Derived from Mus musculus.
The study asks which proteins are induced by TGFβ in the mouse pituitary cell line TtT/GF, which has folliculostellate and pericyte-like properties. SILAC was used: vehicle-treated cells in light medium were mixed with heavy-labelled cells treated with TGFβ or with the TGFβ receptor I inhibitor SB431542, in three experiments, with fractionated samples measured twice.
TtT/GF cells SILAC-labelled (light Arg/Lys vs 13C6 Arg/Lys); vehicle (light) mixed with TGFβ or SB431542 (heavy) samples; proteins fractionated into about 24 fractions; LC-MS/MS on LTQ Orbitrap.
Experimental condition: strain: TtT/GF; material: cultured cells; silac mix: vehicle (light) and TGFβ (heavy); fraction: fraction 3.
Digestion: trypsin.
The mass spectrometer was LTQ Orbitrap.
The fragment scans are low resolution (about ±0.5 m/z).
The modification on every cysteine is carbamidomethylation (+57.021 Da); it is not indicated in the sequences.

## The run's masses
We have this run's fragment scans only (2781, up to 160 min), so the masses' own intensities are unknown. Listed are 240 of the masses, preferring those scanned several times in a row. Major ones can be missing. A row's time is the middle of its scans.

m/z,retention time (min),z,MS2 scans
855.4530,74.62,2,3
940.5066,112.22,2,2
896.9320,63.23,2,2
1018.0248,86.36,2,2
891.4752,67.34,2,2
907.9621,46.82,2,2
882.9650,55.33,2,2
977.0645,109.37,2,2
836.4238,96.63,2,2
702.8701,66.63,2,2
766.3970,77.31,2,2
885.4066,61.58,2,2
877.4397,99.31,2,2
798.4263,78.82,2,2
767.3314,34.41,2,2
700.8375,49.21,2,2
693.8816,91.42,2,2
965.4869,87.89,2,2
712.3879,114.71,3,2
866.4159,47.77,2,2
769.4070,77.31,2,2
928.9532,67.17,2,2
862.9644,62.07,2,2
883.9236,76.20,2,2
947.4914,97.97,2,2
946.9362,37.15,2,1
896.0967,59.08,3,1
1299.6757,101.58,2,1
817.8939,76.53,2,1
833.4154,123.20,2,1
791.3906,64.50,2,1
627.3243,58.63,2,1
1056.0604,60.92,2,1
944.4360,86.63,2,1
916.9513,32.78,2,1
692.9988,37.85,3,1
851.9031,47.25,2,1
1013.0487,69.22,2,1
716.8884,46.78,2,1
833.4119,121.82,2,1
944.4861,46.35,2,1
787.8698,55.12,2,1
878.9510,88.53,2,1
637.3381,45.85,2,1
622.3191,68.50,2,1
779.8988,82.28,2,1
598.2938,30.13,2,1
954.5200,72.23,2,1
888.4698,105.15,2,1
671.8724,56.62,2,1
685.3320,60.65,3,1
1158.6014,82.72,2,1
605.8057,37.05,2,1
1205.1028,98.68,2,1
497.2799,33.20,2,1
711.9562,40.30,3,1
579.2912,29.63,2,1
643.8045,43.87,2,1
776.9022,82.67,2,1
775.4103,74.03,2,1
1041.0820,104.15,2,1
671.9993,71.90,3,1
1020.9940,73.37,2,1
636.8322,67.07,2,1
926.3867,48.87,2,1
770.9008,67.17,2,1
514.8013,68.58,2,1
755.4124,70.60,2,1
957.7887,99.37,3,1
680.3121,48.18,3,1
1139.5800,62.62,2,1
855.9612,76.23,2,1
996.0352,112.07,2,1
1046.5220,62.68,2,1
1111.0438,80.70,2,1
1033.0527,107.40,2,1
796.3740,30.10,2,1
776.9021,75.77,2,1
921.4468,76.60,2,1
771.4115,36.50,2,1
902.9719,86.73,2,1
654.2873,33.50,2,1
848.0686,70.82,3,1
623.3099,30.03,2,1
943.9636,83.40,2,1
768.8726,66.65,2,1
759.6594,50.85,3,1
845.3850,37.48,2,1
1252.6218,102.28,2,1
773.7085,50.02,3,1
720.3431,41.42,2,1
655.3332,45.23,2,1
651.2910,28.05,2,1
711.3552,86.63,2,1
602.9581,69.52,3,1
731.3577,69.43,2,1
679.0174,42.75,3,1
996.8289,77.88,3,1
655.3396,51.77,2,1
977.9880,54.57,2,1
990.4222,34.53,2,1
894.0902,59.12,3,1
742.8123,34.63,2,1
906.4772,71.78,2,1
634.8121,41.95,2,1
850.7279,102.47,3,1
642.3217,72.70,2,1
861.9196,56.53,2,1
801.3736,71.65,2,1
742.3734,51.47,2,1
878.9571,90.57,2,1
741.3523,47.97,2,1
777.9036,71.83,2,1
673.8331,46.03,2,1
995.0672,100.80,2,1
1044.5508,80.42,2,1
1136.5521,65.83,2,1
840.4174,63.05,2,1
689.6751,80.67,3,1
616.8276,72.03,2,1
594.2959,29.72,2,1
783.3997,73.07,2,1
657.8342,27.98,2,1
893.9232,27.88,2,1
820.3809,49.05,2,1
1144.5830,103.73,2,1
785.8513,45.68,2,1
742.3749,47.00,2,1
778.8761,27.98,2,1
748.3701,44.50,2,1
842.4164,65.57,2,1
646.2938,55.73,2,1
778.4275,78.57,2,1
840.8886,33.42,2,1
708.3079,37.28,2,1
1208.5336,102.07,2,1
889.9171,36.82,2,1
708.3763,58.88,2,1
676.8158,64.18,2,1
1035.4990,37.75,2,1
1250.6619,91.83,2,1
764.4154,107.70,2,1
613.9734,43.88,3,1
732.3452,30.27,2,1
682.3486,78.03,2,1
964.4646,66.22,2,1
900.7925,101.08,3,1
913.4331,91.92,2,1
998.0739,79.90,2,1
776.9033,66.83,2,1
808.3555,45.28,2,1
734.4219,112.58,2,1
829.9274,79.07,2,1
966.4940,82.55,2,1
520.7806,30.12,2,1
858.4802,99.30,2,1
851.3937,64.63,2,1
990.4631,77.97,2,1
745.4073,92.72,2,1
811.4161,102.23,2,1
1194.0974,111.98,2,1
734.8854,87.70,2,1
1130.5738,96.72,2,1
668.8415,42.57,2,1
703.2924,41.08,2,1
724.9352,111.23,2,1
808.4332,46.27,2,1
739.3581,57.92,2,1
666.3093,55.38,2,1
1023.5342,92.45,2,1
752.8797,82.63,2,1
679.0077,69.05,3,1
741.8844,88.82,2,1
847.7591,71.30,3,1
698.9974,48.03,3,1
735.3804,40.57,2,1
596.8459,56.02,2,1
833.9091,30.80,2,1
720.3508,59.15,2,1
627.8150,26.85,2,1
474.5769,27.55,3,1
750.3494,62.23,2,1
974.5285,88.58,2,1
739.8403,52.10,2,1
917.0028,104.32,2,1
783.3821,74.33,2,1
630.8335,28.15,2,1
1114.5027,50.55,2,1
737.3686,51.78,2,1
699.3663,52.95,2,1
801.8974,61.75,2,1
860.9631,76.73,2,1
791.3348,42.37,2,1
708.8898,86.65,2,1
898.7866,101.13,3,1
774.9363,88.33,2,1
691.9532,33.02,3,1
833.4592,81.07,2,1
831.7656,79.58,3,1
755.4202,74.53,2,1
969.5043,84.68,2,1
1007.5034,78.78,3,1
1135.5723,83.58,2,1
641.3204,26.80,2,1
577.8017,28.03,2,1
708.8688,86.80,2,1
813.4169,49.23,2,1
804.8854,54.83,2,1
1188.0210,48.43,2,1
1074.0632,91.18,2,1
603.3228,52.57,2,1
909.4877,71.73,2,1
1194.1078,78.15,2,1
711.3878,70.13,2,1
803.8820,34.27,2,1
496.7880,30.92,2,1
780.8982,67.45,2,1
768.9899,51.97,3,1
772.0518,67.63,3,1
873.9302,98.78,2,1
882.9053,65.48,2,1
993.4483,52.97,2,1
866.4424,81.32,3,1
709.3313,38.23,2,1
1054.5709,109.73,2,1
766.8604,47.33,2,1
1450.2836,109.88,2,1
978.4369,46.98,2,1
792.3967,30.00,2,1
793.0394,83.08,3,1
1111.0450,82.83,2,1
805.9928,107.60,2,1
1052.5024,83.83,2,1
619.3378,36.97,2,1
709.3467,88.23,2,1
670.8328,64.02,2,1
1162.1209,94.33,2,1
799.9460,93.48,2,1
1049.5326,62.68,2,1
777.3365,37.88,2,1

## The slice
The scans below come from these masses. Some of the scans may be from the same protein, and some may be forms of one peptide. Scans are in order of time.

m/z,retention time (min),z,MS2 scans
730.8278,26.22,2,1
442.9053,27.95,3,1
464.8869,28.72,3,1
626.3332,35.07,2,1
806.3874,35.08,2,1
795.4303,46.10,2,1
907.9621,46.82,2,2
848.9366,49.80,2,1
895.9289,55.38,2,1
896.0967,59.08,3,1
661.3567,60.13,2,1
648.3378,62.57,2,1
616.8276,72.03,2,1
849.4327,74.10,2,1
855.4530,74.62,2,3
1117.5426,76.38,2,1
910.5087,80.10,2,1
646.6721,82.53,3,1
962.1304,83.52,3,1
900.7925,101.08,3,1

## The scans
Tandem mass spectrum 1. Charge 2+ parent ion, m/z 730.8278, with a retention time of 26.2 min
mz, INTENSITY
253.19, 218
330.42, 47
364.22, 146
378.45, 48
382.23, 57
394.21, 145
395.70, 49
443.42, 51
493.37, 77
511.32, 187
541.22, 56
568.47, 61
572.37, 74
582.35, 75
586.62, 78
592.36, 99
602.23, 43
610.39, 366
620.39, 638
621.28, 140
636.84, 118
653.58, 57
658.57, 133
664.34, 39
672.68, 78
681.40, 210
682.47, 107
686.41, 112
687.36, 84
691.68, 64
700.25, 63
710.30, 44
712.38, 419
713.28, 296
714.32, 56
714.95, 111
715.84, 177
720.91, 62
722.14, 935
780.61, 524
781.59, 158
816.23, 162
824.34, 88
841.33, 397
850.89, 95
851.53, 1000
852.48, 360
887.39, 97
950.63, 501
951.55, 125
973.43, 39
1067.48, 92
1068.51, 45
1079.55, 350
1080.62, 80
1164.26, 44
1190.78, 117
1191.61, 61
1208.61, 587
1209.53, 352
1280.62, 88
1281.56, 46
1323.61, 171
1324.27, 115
Peak annotations: 394.21: y4, 620.39: y6, 780.61: y7, 851.53: y8, 950.63: y9, 1079.55: y10, 1208.61: y11, 1323.61: y12, 253.19: b2, 382.23: b3, 511.32: b4, 610.39: b5, 681.40: b6, 841.33: b7, 1067.48: b9, 1280.62: b12, 1190.78: y11-H2O, 364.22: b3-H2O, 493.37: b4-H2O, 592.36: b5-H2O, 664.34: b6-NH3, 582.35: a5, 722.14: parent-H2O²⁺, 621.28: y6 iso1, 682.47: b6 iso1, 781.59: y7 iso1, 852.48: y8 iso1, 951.55: y9 iso1, 1068.51: b9 iso1, 1080.62: y10 iso1, 1209.53: y11 iso1, 1281.56: b12 iso1
Top hit: HDEEVACPEGGVR(+6), firm
Source protein: Lysyl oxidase homolog 2 (Loxl2, P58022)

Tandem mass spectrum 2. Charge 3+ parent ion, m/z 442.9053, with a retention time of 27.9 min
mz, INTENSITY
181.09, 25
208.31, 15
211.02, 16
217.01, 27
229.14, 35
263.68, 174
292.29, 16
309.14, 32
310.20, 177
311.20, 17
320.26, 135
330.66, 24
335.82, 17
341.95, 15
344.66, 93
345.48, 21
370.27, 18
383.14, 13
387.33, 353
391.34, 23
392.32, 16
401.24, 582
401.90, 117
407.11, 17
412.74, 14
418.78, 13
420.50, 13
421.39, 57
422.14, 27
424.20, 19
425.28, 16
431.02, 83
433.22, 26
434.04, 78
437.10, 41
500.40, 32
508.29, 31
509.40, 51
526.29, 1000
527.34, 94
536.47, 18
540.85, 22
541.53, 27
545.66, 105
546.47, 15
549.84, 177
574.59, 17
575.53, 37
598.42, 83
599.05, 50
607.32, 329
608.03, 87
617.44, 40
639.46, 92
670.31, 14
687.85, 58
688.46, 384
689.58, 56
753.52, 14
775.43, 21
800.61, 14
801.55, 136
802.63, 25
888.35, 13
Peak annotations: 181.09: y1, 310.20: y2, 526.29: y4, 263.68: y4²⁺, 639.46: y5, 320.26: y5²⁺, 549.84: y9²⁺, 607.32: y10²⁺, 229.14: b2, 391.34: b3, 617.44: b5, 688.46: b6, 344.66: b6²⁺, 801.55: b7, 401.24: b7²⁺, 508.29: y4-H2O, 540.85: y9-H2O²⁺, 598.42: y10-H2O²⁺, 500.40: b9-H2O²⁺, 527.34: y4 iso1, 689.58: b6 iso1, 802.63: b7 iso1
Top hit: IDR(+6)PEAISEER(+6), firm
Source protein: Small COPII coat GTPase SAR1B (Sar1b, Q9CQC9)

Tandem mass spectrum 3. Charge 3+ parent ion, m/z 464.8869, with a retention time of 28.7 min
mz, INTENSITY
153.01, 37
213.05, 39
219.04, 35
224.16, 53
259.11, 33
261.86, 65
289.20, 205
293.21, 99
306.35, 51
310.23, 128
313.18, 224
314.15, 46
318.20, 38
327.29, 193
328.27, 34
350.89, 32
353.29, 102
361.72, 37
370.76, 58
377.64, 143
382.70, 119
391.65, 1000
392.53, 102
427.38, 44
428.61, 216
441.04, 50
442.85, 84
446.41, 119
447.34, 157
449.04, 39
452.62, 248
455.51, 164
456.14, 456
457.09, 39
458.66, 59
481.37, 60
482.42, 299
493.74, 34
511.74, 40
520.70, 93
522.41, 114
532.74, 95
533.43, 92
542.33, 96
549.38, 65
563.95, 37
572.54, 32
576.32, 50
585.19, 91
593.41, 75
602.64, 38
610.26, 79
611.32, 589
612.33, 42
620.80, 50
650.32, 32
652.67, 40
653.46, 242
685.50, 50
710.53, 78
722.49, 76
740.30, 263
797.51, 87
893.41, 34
Peak annotations: 224.16: y2, 353.29: y3, 482.42: y4, 611.32: y5, 306.35: y5²⁺, 740.30: y6, 370.76: y6²⁺, 493.74: y8²⁺, 542.33: y9²⁺, 310.23: b2, 522.41: b4, 653.46: b5, 327.29: b5²⁺, 391.65: b6²⁺, 456.14: b7²⁺, 520.70: b8²⁺, 585.19: b9²⁺, 620.80: b10²⁺, 533.43: y9-H2O²⁺, 293.21: b2-NH3, 382.70: b6-H2O²⁺, 893.41: b7-H2O, 447.34: b7-H2O²⁺, 612.33: y5 iso1
Top hit: FR(+6)PDMEEEEAK(+6), firm
Source protein: Proteasome subunit beta type-7 (Psmb7, P70195)

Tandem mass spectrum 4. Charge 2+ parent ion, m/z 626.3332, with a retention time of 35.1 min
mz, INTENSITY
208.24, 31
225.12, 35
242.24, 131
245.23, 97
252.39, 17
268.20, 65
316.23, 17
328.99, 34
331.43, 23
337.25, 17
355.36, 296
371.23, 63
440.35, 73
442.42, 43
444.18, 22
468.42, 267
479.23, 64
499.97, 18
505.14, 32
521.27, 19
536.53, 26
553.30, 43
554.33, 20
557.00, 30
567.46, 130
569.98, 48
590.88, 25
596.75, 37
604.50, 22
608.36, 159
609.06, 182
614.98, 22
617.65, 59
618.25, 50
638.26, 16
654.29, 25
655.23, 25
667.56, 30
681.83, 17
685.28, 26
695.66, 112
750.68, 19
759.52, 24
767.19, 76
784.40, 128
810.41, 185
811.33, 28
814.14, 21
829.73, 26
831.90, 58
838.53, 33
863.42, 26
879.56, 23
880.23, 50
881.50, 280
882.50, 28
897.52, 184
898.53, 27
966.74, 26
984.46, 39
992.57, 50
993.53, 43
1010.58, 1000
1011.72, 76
Peak annotations: 268.20: y2, 355.36: y3, 468.42: y4, 567.46: y5, 695.66: y6, 810.41: y7, 881.50: y8, 1010.58: y9, 242.24: b2, 371.23: b3, 442.42: b4, 685.28: b6, 784.40: b7, 897.52: b8, 984.46: b9, 337.25: y3-H2O, 863.42: y8-H2O, 992.57: y9-H2O, 225.12: b2-NH3, 879.56: b8-H2O, 811.33: y7 iso1, 882.50: y8 iso1, 898.53: b8 iso1, 1011.72: y9 iso1
Top hit: LQEADQVLSSR(+6), firm
Source protein: Golgin subfamily A member 5 (Golga5, Q9QYE6)

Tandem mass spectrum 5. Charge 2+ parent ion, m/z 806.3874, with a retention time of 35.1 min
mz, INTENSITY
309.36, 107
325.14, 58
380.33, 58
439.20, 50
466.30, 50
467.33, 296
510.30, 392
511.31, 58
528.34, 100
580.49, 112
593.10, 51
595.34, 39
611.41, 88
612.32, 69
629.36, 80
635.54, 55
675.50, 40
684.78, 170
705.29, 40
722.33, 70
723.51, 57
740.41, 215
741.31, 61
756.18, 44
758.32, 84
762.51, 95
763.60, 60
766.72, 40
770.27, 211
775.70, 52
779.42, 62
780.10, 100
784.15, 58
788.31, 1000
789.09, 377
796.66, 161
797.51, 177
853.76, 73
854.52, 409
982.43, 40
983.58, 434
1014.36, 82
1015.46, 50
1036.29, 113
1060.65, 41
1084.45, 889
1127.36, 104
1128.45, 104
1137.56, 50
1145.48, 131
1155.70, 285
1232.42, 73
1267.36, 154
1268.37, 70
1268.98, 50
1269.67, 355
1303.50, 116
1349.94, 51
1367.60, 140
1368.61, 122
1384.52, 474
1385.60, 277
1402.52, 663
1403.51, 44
Peak annotations: 309.36: y3, 380.33: y4, 467.33: y5, 580.49: y6, 740.41: y7, 854.52: y8, 983.58: y9, 1084.45: y10, 1155.70: y11, 1269.67: y12, 635.54: y12²⁺, 684.78: y13²⁺, 528.34: b5, 629.36: b6, 758.32: b7, 1145.48: b10, 1232.42: b11, 1303.50: b12, 1402.52: b13, 722.33: y7-H2O, 1137.56: y11-H2O, 325.14: b3-H2O, 439.20: b4-H2O, 510.30: b5-H2O, 611.41: b6-H2O, 1014.36: b9-H2O, 1127.36: b10-H2O, 1128.45: b10-NH3, 1384.52: b13-H2O, 797.51: parent-H2O²⁺, 1403.51: b13 iso1
Top hit: ENVNATENCISAVGK(+6), firm
Source protein: Importin-5 (Ipo5, Q8BKC5)

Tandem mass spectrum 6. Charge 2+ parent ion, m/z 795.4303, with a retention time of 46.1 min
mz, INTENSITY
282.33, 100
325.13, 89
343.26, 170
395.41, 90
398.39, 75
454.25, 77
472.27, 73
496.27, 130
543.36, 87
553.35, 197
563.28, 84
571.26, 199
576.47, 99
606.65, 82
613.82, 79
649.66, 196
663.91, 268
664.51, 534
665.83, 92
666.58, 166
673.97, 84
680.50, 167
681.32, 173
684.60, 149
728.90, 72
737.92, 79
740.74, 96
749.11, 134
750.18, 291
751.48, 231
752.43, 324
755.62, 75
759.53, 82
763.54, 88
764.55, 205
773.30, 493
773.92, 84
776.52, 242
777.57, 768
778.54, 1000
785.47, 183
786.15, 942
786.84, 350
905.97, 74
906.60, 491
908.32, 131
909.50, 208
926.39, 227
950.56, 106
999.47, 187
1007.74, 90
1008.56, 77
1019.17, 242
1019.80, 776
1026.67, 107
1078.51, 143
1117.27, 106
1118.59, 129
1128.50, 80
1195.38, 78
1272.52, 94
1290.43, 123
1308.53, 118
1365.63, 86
Peak annotations: 282.33: y2, 395.41: y3, 496.27: y4, 664.51: y6, 778.54: y7, 906.60: y8, 1019.80: y9, 1118.59: y10, 343.26: b3, 472.27: b4, 571.26: b5, 684.60: b6, 926.39: b8, 325.13: b3-H2O, 454.25: b4-H2O, 553.35: b5-H2O, 666.58: b6-H2O, 909.50: b8-NH3, 543.36: a5, 786.15: parent-H2O²⁺
Top hit: EVNEVIQNPATITR(+6), firm
Source protein: E3 ubiquitin-protein ligase ARIH1 (Arih1, Q9Z1K5)

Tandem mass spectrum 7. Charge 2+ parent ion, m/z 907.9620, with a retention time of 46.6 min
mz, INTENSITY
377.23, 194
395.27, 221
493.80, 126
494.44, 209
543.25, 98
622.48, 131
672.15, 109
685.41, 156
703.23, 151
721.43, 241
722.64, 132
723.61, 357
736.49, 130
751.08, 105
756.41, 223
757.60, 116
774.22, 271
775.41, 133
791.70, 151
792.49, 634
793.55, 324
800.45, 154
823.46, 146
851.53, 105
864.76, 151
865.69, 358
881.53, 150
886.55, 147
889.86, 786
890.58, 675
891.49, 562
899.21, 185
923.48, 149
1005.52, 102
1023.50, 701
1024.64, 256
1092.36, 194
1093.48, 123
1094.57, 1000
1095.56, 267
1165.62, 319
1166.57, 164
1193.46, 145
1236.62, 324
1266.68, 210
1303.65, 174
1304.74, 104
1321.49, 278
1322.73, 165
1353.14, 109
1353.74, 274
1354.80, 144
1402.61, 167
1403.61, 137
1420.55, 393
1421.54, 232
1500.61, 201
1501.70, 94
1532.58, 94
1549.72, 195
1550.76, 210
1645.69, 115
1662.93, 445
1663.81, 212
Peak annotations: 395.27: y3, 494.44: y4, 622.48: y5, 723.61: y6, 851.53: y7, 1023.50: y9, 1094.57: y10, 1165.62: y11, 1266.68: y12, 1353.74: y13, 1500.61: y14, 751.08: y14²⁺, 800.45: y15²⁺, 864.76: y16²⁺, 721.43: b7, 792.49: b8, 1092.36: b11, 1193.46: b12, 1321.49: b13, 1420.55: b14, 1549.72: b15, 1662.93: b16, 377.23: y3-H2O, 1005.52: y9-H2O, 703.23: b7-H2O, 1303.65: b13-H2O, 1402.61: b14-H2O, 1532.58: b15-NH3, 1645.69: b16-NH3, 899.21: parent-H2O²⁺, 793.55: b8 iso1, 1024.64: y9 iso1, 1093.48: b11 iso1, 1095.56: y10 iso1, 1166.57: y11 iso1, 1304.74: b13-H2O iso1, 1354.80: y13 iso1, 1421.54: b14 iso1, 1501.70: y14 iso1, 1550.76: b15 iso1, 1663.81: b16 iso1
Top hit: SQVFSTAADGQTQVEIK(+6), firm
Source protein: Stress-70 protein, mitochondrial (Hspa9, P38647)

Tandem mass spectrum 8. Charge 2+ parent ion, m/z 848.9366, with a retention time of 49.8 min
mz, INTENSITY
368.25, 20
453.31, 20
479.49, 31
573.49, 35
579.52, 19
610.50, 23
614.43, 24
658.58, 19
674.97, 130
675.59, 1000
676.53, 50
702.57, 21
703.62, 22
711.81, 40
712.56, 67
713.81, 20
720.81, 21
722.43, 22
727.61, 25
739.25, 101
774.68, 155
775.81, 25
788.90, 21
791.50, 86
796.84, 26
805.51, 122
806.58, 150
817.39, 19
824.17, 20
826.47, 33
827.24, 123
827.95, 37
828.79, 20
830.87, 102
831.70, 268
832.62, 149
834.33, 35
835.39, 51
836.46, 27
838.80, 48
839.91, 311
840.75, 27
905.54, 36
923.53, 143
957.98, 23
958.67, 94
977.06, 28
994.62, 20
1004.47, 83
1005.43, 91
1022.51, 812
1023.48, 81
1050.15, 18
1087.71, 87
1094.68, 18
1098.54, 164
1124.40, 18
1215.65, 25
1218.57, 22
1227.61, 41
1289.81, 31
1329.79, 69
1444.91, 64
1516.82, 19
Peak annotations: 479.49: y4, 675.59: y6, 774.68: y7, 958.67: y9, 1087.71: y10, 1215.65: y11, 1329.79: y12, 1444.91: y13, 791.50: y14²⁺, 368.25: b3, 739.25: b6, 923.53: b8, 1022.51: b9, 1218.57: b11, 1289.81: b12, 1516.82: b14, 722.43: b6-NH3, 834.33: b7-H2O, 835.39: b7-NH3, 905.54: b8-H2O, 1004.47: b9-H2O, 1005.43: b9-NH3, 839.91: parent-H2O²⁺, 676.53: y6 iso1, 775.81: y7 iso1, 836.46: b7-NH3 iso1, 1023.48: b9 iso1
Top hit: DHDNQEIAVPVANLR(+6), firm
Source protein: Nucleoplasmin-3 (Npm3, Q9CPP0)

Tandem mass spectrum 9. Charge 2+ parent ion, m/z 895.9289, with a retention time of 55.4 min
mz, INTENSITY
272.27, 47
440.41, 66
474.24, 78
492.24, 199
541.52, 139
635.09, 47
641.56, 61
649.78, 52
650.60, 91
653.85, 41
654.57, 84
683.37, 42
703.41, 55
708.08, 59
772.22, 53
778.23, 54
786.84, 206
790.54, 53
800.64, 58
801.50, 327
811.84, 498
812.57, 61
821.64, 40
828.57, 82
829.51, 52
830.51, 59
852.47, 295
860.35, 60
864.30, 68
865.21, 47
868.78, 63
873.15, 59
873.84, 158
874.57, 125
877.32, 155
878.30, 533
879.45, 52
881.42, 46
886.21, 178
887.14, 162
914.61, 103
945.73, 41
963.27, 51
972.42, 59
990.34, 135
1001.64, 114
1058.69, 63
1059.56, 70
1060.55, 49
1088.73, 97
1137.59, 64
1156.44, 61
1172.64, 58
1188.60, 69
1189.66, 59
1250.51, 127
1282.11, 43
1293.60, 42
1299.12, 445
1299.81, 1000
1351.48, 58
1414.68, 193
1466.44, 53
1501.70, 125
Peak annotations: 440.41: y4, 541.52: y5, 654.57: y6, 801.50: y7, 914.61: y8, 1001.64: y9, 1088.73: y10, 1299.81: y12, 650.60: y12²⁺, 1414.68: y13, 708.08: y13²⁺, 1501.70: y14, 786.84: y15²⁺, 830.51: y16²⁺, 492.24: b5, 703.41: b7, 790.54: b8, 877.32: b9, 990.34: b10, 1137.59: b11, 1250.51: b12, 1351.48: b13, 272.27: b3-H2O, 474.24: b5-H2O, 772.22: b8-H2O, 860.35: b9-NH3, 972.42: b10-H2O
Top hit: MSASDPNSSIFLTDTAK(+6), firm
Source protein: Tryptophan--tRNA ligase, cytoplasmic (Wars1, P32921)

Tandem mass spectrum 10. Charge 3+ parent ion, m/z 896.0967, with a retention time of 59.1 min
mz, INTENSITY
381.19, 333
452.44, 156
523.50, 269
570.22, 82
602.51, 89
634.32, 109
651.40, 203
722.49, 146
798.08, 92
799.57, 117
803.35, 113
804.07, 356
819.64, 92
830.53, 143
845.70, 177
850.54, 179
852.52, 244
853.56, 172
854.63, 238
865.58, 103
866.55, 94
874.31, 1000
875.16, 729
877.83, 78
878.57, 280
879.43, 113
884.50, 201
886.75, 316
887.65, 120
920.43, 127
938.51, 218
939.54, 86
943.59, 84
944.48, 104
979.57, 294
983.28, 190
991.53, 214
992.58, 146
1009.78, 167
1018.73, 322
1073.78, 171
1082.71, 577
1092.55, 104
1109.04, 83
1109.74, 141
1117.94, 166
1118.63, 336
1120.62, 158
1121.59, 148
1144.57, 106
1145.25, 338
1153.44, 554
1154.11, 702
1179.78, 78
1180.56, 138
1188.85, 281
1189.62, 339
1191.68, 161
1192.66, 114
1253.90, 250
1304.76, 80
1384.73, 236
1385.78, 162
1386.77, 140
Peak annotations: 381.19: y3, 452.44: y4, 523.50: y5, 651.40: y6, 722.49: y7, 850.54: y8, 979.57: y9, 1092.55: y10, 1179.78: y11, 938.51: b9, 798.08: b16²⁺, 854.63: b17²⁺, 983.28: b19²⁺, 1018.73: b20²⁺, 1082.71: b21²⁺, 1117.94: b22²⁺, 1153.44: b23²⁺, 1253.90: b25²⁺, 920.43: b9-H2O, 845.70: b17-H2O²⁺, 1073.78: b21-H2O²⁺, 1109.04: b22-H2O²⁺, 1144.57: b23-H2O²⁺, 939.54: b9 iso1
Top hit: MAEIGEHVAPSEAANSLEQAQAAAER(+6), firm
Source protein: Multifunctional protein CAD (Cad, B2RQC6)

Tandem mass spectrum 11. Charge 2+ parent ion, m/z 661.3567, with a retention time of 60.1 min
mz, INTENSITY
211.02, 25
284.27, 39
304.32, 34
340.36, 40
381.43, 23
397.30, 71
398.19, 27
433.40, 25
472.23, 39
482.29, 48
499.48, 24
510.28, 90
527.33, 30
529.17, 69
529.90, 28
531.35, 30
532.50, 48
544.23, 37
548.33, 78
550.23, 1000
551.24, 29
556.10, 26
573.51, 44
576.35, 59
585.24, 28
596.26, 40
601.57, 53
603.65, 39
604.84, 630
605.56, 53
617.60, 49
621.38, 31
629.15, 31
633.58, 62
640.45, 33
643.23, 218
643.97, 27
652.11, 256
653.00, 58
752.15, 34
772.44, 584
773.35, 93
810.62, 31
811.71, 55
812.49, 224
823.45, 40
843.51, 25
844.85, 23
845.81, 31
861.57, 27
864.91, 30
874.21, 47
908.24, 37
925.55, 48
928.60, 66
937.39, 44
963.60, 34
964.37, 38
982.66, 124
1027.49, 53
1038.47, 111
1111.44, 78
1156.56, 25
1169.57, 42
Peak annotations: 550.23: y5, 812.49: y7, 925.55: y8, 982.66: y9, 604.84: y11²⁺, 340.36: b3, 397.30: b4, 510.28: b5, 772.44: b7, 1169.57: b11, 482.29: a5, 652.11: parent-H2O²⁺, 551.24: y5 iso1, 773.35: b7 iso1
Top hit: IPEGLFDPSNVK(+6), firm
Source protein: Actin-like protein 6A (Actl6a, Q9Z2N8) (or a close relative)

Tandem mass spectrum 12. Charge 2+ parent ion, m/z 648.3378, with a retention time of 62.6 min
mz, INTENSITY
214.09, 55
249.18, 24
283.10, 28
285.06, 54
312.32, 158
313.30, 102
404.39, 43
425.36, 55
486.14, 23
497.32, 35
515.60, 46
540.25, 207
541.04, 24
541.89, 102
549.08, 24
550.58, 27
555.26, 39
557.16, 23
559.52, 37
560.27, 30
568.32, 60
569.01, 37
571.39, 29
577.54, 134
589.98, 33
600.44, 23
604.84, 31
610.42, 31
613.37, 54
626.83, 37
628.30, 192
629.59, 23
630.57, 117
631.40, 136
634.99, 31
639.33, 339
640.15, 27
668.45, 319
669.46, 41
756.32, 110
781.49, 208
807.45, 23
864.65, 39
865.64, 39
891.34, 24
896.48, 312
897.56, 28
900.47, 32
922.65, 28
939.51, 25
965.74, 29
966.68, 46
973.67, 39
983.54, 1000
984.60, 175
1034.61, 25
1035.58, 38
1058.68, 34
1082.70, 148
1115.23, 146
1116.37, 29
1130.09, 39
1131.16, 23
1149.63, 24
Peak annotations: 312.32: y2, 425.36: y3, 540.25: y4, 668.45: y5, 781.49: y6, 896.48: y7, 983.54: y8, 1082.70: y9, 541.89: y9²⁺, 577.54: y10²⁺, 214.09: b3, 628.30: b7, 756.32: b8, 497.32: b6-H2O, 610.42: b7-H2O, 639.33: parent-H2O²⁺, 669.46: y5 iso1, 897.56: y7 iso1
Top hit: AAAVSDIQDLMR(+6), firm
Source protein: 26S proteasome non-ATPase regulatory subunit 9 (Psmd9, Q9CR00)

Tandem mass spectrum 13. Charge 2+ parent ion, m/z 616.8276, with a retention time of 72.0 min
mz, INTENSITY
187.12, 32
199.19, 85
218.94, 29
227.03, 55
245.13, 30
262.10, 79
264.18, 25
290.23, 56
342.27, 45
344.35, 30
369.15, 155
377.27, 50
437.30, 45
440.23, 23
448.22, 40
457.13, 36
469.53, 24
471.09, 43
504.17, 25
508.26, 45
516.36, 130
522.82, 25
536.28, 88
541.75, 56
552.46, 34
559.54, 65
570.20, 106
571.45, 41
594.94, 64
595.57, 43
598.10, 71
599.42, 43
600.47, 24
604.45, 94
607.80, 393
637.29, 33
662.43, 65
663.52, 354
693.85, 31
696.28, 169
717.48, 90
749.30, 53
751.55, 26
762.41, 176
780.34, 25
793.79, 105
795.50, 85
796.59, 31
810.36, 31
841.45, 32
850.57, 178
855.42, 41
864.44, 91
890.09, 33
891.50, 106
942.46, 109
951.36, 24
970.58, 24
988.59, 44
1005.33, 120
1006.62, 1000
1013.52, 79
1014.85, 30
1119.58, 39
Peak annotations: 369.15: y3, 516.36: y4, 663.52: y5, 762.41: y6, 891.50: y7, 1006.62: y8, 1119.58: y9, 342.27: b3, 570.20: b5, 717.48: b6, 864.44: b7, 264.18: y2-H2O, 988.59: y8-H2O, 552.46: b5-H2O, 199.19: a2, 607.80: parent-H2O²⁺
Top hit: LLDEVFFSEK(+6), firm
Source protein: Proteasome subunit alpha type-4 (Psma4, Q9R1P0)

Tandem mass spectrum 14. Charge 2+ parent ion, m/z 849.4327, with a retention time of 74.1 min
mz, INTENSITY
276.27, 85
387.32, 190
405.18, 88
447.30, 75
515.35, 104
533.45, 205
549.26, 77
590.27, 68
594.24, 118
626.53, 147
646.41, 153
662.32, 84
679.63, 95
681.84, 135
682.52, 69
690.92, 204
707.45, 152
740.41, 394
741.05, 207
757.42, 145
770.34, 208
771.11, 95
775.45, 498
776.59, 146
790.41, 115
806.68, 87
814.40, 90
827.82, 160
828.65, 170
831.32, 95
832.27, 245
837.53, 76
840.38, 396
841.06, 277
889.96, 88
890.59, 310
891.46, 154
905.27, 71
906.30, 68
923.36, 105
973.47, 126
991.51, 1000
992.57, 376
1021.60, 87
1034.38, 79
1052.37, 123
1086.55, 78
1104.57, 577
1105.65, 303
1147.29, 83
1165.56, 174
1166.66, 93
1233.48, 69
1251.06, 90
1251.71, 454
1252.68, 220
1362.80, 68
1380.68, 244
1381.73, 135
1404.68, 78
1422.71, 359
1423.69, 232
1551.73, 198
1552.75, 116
Peak annotations: 276.27: y2, 405.18: y3, 646.41: y5, 775.45: y6, 890.59: y7, 991.51: y8, 1104.57: y9, 1251.71: y10, 626.53: y10²⁺, 1380.68: y11, 690.92: y11²⁺, 740.41: y12²⁺, 814.40: y13²⁺, 447.30: b4, 594.24: b5, 707.45: b6, 923.36: b8, 1052.37: b9, 1165.56: b10, 1422.71: b12, 1551.73: b13, 515.35: y4-H2O, 757.42: y6-H2O, 973.47: y8-H2O, 1086.55: y9-H2O, 1362.80: y11-H2O, 681.84: y11-H2O²⁺, 790.41: b7-H2O, 1034.38: b9-H2O, 1404.68: b12-H2O, 840.38: parent-H2O²⁺, 776.59: y6 iso1, 891.46: y7 iso1, 992.57: y8 iso1, 1105.65: y9 iso1, 1166.66: b10 iso1, 1252.68: y10 iso1, 1381.73: y11 iso1, 1423.69: b12 iso1, 1552.75: b13 iso1
Top hit: AFVEFLTDEIKEEK, firm
Source protein: Complement component 1 Q subcomponent-binding protein, mitochondrial (C1qbp, O35658)

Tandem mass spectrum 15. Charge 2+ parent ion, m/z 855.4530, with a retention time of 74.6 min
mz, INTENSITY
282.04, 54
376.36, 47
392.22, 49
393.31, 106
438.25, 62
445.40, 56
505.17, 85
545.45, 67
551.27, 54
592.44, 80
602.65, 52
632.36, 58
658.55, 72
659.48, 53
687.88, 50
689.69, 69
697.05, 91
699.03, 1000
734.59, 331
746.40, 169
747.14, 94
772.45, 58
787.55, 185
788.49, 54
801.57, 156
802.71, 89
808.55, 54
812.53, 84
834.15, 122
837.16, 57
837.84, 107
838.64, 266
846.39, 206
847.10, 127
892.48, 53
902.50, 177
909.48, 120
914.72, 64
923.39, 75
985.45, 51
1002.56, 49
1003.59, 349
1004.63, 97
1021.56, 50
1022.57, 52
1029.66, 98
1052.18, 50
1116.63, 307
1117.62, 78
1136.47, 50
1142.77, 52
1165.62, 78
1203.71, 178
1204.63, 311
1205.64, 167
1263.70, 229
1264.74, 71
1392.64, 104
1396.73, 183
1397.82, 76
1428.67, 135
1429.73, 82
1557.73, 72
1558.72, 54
Relative to scan 14, this peptide measures about 12.04 Da heavier. Shared peaks include that scan's b8 and b10. Shifted by that mass: scan 14's y5 to 658.55, y6 to 787.55, y7 to 902.50, y8 to 1003.59, y9 to 1116.63.
Peak annotations: 282.04: y2, 545.45: y4, 658.55: y5, 787.55: y6, 902.50: y7, 1003.59: y8, 1116.63: y9, 1263.70: y10, 632.36: y10²⁺, 1392.64: y11, 697.05: y11²⁺, 746.40: y12²⁺, 808.55: b7, 923.39: b8, 1165.62: b10, 1428.67: b12, 1557.73: b13, 393.31: y3-H2O, 985.45: y8-H2O, 687.88: y11-H2O²⁺, 846.39: parent-H2O²⁺, 788.49: y6 iso1, 1004.63: y8 iso1, 1117.62: y9 iso1, 1264.74: y10 iso1, 1429.73: b12 iso1, 1558.72: b13 iso1
Top hit: AFVEFLTDEIK(+6)EEK(+6), firm
Source protein: Complement component 1 Q subcomponent-binding protein, mitochondrial (C1qbp, O35658)

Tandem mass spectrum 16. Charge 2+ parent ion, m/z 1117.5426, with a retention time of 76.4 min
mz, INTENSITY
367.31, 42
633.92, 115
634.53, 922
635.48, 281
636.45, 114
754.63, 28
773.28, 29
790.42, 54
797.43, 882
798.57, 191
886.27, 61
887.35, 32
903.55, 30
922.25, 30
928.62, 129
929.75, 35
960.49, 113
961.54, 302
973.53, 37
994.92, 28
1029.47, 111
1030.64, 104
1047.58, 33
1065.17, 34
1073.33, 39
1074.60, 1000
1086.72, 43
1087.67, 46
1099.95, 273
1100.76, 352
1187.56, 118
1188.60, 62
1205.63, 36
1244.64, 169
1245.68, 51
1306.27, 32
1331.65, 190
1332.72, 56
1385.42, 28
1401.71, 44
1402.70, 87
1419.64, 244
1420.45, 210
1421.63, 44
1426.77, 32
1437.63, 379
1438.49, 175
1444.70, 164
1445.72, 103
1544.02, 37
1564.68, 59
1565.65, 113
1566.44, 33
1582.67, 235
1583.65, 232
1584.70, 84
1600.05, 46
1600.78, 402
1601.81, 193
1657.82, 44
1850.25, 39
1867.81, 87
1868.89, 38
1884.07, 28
Peak annotations: 367.31: y3, 634.53: y6, 797.43: y7, 928.62: y8, 1187.56: y11, 1244.64: y12, 1331.65: y13, 1444.70: y14, 1657.82: y16, 922.25: y18²⁺, 790.42: b7, 903.55: b8, 1047.58: b10, 1205.63: b12, 1437.63: b14, 1600.78: b15, 1867.81: b18, 1426.77: y14-H2O, 773.28: b7-NH3, 973.53: b9-NH3, 1419.64: b14-H2O, 1582.67: b15-H2O, 1029.47: y9 or b10-H2O, 635.48: y6 iso1, 798.57: y7 iso1, 929.75: y8 iso1, 1245.68: y12 iso1, 1332.72: y13 iso1, 1420.45: b14-H2O iso1, 1438.49: b14 iso1, 1445.72: y14 iso1, 1583.65: b15-H2O iso1, 1601.81: b15 iso1, 1868.89: b18 iso1
Top hit: DLYANNVLSGGTTMYPGIADR(+6), firm
Source protein: Actin, aortic smooth muscle (Acta2, P62737) (or a close relative)

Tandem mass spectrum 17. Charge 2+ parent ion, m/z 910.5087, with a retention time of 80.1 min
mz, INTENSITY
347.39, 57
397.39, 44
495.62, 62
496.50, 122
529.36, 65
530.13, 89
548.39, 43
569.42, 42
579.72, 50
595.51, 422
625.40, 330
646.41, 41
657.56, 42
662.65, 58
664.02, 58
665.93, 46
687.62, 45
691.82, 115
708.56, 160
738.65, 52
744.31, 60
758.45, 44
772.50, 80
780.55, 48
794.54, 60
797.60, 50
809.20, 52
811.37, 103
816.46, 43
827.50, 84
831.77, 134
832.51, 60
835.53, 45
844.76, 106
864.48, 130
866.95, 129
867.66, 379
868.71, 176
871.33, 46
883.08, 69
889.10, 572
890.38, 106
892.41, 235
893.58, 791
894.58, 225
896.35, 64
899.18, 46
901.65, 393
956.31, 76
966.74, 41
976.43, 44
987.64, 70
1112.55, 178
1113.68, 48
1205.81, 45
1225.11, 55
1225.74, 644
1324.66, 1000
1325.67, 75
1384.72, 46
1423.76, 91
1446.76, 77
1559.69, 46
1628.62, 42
Peak annotations: 595.51: y5, 708.56: y6, 864.48: y8, 1324.66: y12, 1423.76: y13, 397.39: b4, 496.50: b5, 827.50: b8, 1112.55: b11, 1225.74: b12, 976.43: y9-NH3, 901.65: parent-H2O²⁺, 1113.68: b11 iso1, 1325.67: y12 iso1
Top hit: ALIVVPYAEGVIPDETK(+6), fair
Source protein: Serine and arginine-rich splicing factor 11 (Srsf11, E9Q6E5), if the peptide is right

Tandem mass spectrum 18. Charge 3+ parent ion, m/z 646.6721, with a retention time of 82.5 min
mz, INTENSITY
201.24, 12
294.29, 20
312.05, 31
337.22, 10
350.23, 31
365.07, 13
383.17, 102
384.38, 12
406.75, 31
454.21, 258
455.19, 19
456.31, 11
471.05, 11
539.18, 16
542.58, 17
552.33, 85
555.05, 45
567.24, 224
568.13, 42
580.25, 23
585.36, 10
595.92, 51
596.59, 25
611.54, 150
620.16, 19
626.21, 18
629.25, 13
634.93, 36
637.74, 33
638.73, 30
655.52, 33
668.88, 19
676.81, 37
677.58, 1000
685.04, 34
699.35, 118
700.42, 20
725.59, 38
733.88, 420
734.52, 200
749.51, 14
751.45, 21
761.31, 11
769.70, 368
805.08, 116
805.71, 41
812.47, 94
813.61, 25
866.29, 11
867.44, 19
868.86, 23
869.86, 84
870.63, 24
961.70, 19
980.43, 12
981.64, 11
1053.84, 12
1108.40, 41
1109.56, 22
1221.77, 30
Peak annotations: 552.33: y4, 699.35: y5, 350.23: y5²⁺, 812.47: y6, 406.75: y6²⁺, 595.92: y9²⁺, 677.58: y10²⁺, 733.88: y11²⁺, 769.70: y12²⁺, 805.08: y13²⁺, 869.86: y14²⁺, 580.25: y14³⁺, 312.05: b3-H2O, 383.17: b4-H2O, 454.21: b5-H2O, 567.24: b6-H2O, 1221.77: b11-H2O, 611.54: b11-H2O²⁺, 685.04: b12-H2O²⁺, 455.19: b5-H2O iso1, 568.13: b6-H2O iso1, 700.42: y5 iso1, 813.61: y6 iso1
Top hit: EAEAAIYHLQLFEELR(+6), firm
Source protein: Pyruvate kinase PKM (Pkm, P52480)

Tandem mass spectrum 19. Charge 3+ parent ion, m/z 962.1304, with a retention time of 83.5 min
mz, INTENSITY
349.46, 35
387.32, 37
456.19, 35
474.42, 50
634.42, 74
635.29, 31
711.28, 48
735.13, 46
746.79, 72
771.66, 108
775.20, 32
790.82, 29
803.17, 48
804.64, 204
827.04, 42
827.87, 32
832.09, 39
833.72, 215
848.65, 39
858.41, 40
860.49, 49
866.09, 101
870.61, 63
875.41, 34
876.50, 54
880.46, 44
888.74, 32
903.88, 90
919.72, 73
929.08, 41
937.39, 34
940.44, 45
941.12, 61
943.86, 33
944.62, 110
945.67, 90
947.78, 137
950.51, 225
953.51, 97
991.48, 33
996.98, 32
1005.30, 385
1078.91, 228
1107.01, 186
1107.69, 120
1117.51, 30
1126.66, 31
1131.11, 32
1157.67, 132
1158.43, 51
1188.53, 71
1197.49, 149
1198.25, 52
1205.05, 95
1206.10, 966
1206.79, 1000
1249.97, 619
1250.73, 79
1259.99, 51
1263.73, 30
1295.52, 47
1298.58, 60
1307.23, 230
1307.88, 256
Peak annotations: 349.46: y3, 771.66: y6, 1206.10: y10, 746.79: y13²⁺, 803.17: y14²⁺, 947.78: y17²⁺, 1005.30: y18²⁺, 1157.67: y21²⁺, 804.64: y22³⁺, 1249.97: y23²⁺, 833.72: y23³⁺, 1307.23: y24²⁺, 387.32: b4, 474.42: b5, 1197.49: y22-H2O²⁺, 903.88: y25-H2O³⁺ or y16²⁺, 1078.91: y19²⁺ or b11
Top hit: TGLDSPTGFDSSDITANSFTVHWVAPR(+6), firm
Source protein: Fibronectin (Fn1, P11276)

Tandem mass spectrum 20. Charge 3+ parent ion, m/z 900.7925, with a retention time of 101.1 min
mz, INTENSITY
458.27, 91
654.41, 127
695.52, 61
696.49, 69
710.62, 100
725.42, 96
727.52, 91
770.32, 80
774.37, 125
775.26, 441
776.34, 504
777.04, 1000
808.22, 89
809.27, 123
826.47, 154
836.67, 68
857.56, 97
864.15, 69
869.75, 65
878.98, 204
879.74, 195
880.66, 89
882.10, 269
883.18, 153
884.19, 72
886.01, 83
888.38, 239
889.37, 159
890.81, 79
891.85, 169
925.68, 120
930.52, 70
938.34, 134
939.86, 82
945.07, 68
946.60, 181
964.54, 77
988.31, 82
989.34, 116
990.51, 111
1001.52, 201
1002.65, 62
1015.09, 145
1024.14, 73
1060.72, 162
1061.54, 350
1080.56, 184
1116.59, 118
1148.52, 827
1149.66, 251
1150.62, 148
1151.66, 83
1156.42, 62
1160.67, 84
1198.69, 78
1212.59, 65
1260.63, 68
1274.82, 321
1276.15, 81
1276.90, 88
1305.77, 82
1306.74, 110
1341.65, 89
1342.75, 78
Peak annotations: 654.41: y5, 725.42: y6, 826.47: y7, 925.68: y8, 777.04: y13²⁺, 882.10: y15²⁺, 946.60: y16²⁺, 1212.59: y20²⁺, 809.27: b6, 938.34: b7, 1148.52: b9, 888.38: b14²⁺, 988.31: b16²⁺, 1024.14: b17²⁺, 1080.56: b18²⁺, 1160.67: b19²⁺, 1274.82: b21²⁺, 1015.09: b17-H2O²⁺, 1149.66: b9 iso1
Top hit: YLLQYQEPIPCEQLVTALCDIK(+6), good
Source protein: Proteasome subunit alpha type-4 (Psma4, Q9R1P0)

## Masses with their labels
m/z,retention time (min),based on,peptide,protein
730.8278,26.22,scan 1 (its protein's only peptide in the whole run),HDEEVACPEGGVR(+6),Loxl2 (rests on one peptide)
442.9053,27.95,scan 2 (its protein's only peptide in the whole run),IDR(+6)PEAISEER(+6),Sar1b (rests on one peptide)
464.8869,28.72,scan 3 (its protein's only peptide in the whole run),FR(+6)PDMEEEEAK(+6),Psmb7 (rests on one peptide)
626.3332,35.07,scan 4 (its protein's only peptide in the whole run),LQEADQVLSSR(+6),Golga5 (rests on one peptide)
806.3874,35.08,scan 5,ENVNATENCISAVGK(+6),Ipo5
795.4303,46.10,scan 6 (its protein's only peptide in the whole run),EVNEVIQNPATITR(+6),Arih1 (rests on one peptide)
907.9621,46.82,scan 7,SQVFSTAADGQTQVEIK(+6),Hspa9
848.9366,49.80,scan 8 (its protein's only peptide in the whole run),DHDNQEIAVPVANLR(+6),Npm3 (rests on one peptide)
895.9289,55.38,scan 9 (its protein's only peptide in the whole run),MSASDPNSSIFLTDTAK(+6),Wars1 (rests on one peptide)
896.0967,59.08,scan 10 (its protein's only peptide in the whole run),MAEIGEHVAPSEAANSLEQAQAAAER(+6),Cad (rests on one peptide)
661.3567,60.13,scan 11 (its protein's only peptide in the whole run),IPEGLFDPSNVK(+6),Actl6a (or a close relative) (rests on one peptide)
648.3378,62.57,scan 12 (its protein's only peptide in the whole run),AAAVSDIQDLMR(+6),Psmd9 (rests on one peptide)
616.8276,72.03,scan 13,LLDEVFFSEK(+6),Psma4
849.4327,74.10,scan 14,AFVEFLTDEIKEEK,C1qbp
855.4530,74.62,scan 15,AFVEFLTDEIK(+6)EEK(+6),C1qbp
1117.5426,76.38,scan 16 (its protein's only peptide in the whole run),DLYANNVLSGGTTMYPGIADR(+6),Acta2 (or a close relative) (rests on one peptide)
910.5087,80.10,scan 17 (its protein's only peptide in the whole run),ALIVVPYAEGVIPDETK(+6) (uncertain),"Srsf11, if the peptide is right (rests on one peptide)"
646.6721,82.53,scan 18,EAEAAIYHLQLFEELR(+6),Pkm
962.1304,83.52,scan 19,TGLDSPTGFDSSDITANSFTVHWVAPR(+6),Fn1
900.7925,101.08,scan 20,YLLQYQEPIPCEQLVTALCDIK(+6),Psma4

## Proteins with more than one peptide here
- Scans 13 and 20: 2 peptides of Proteasome subunit alpha type-4 (Psma4, Q9R1P0). These scans cover residues 55-64 and 97-118 of its 261 residues.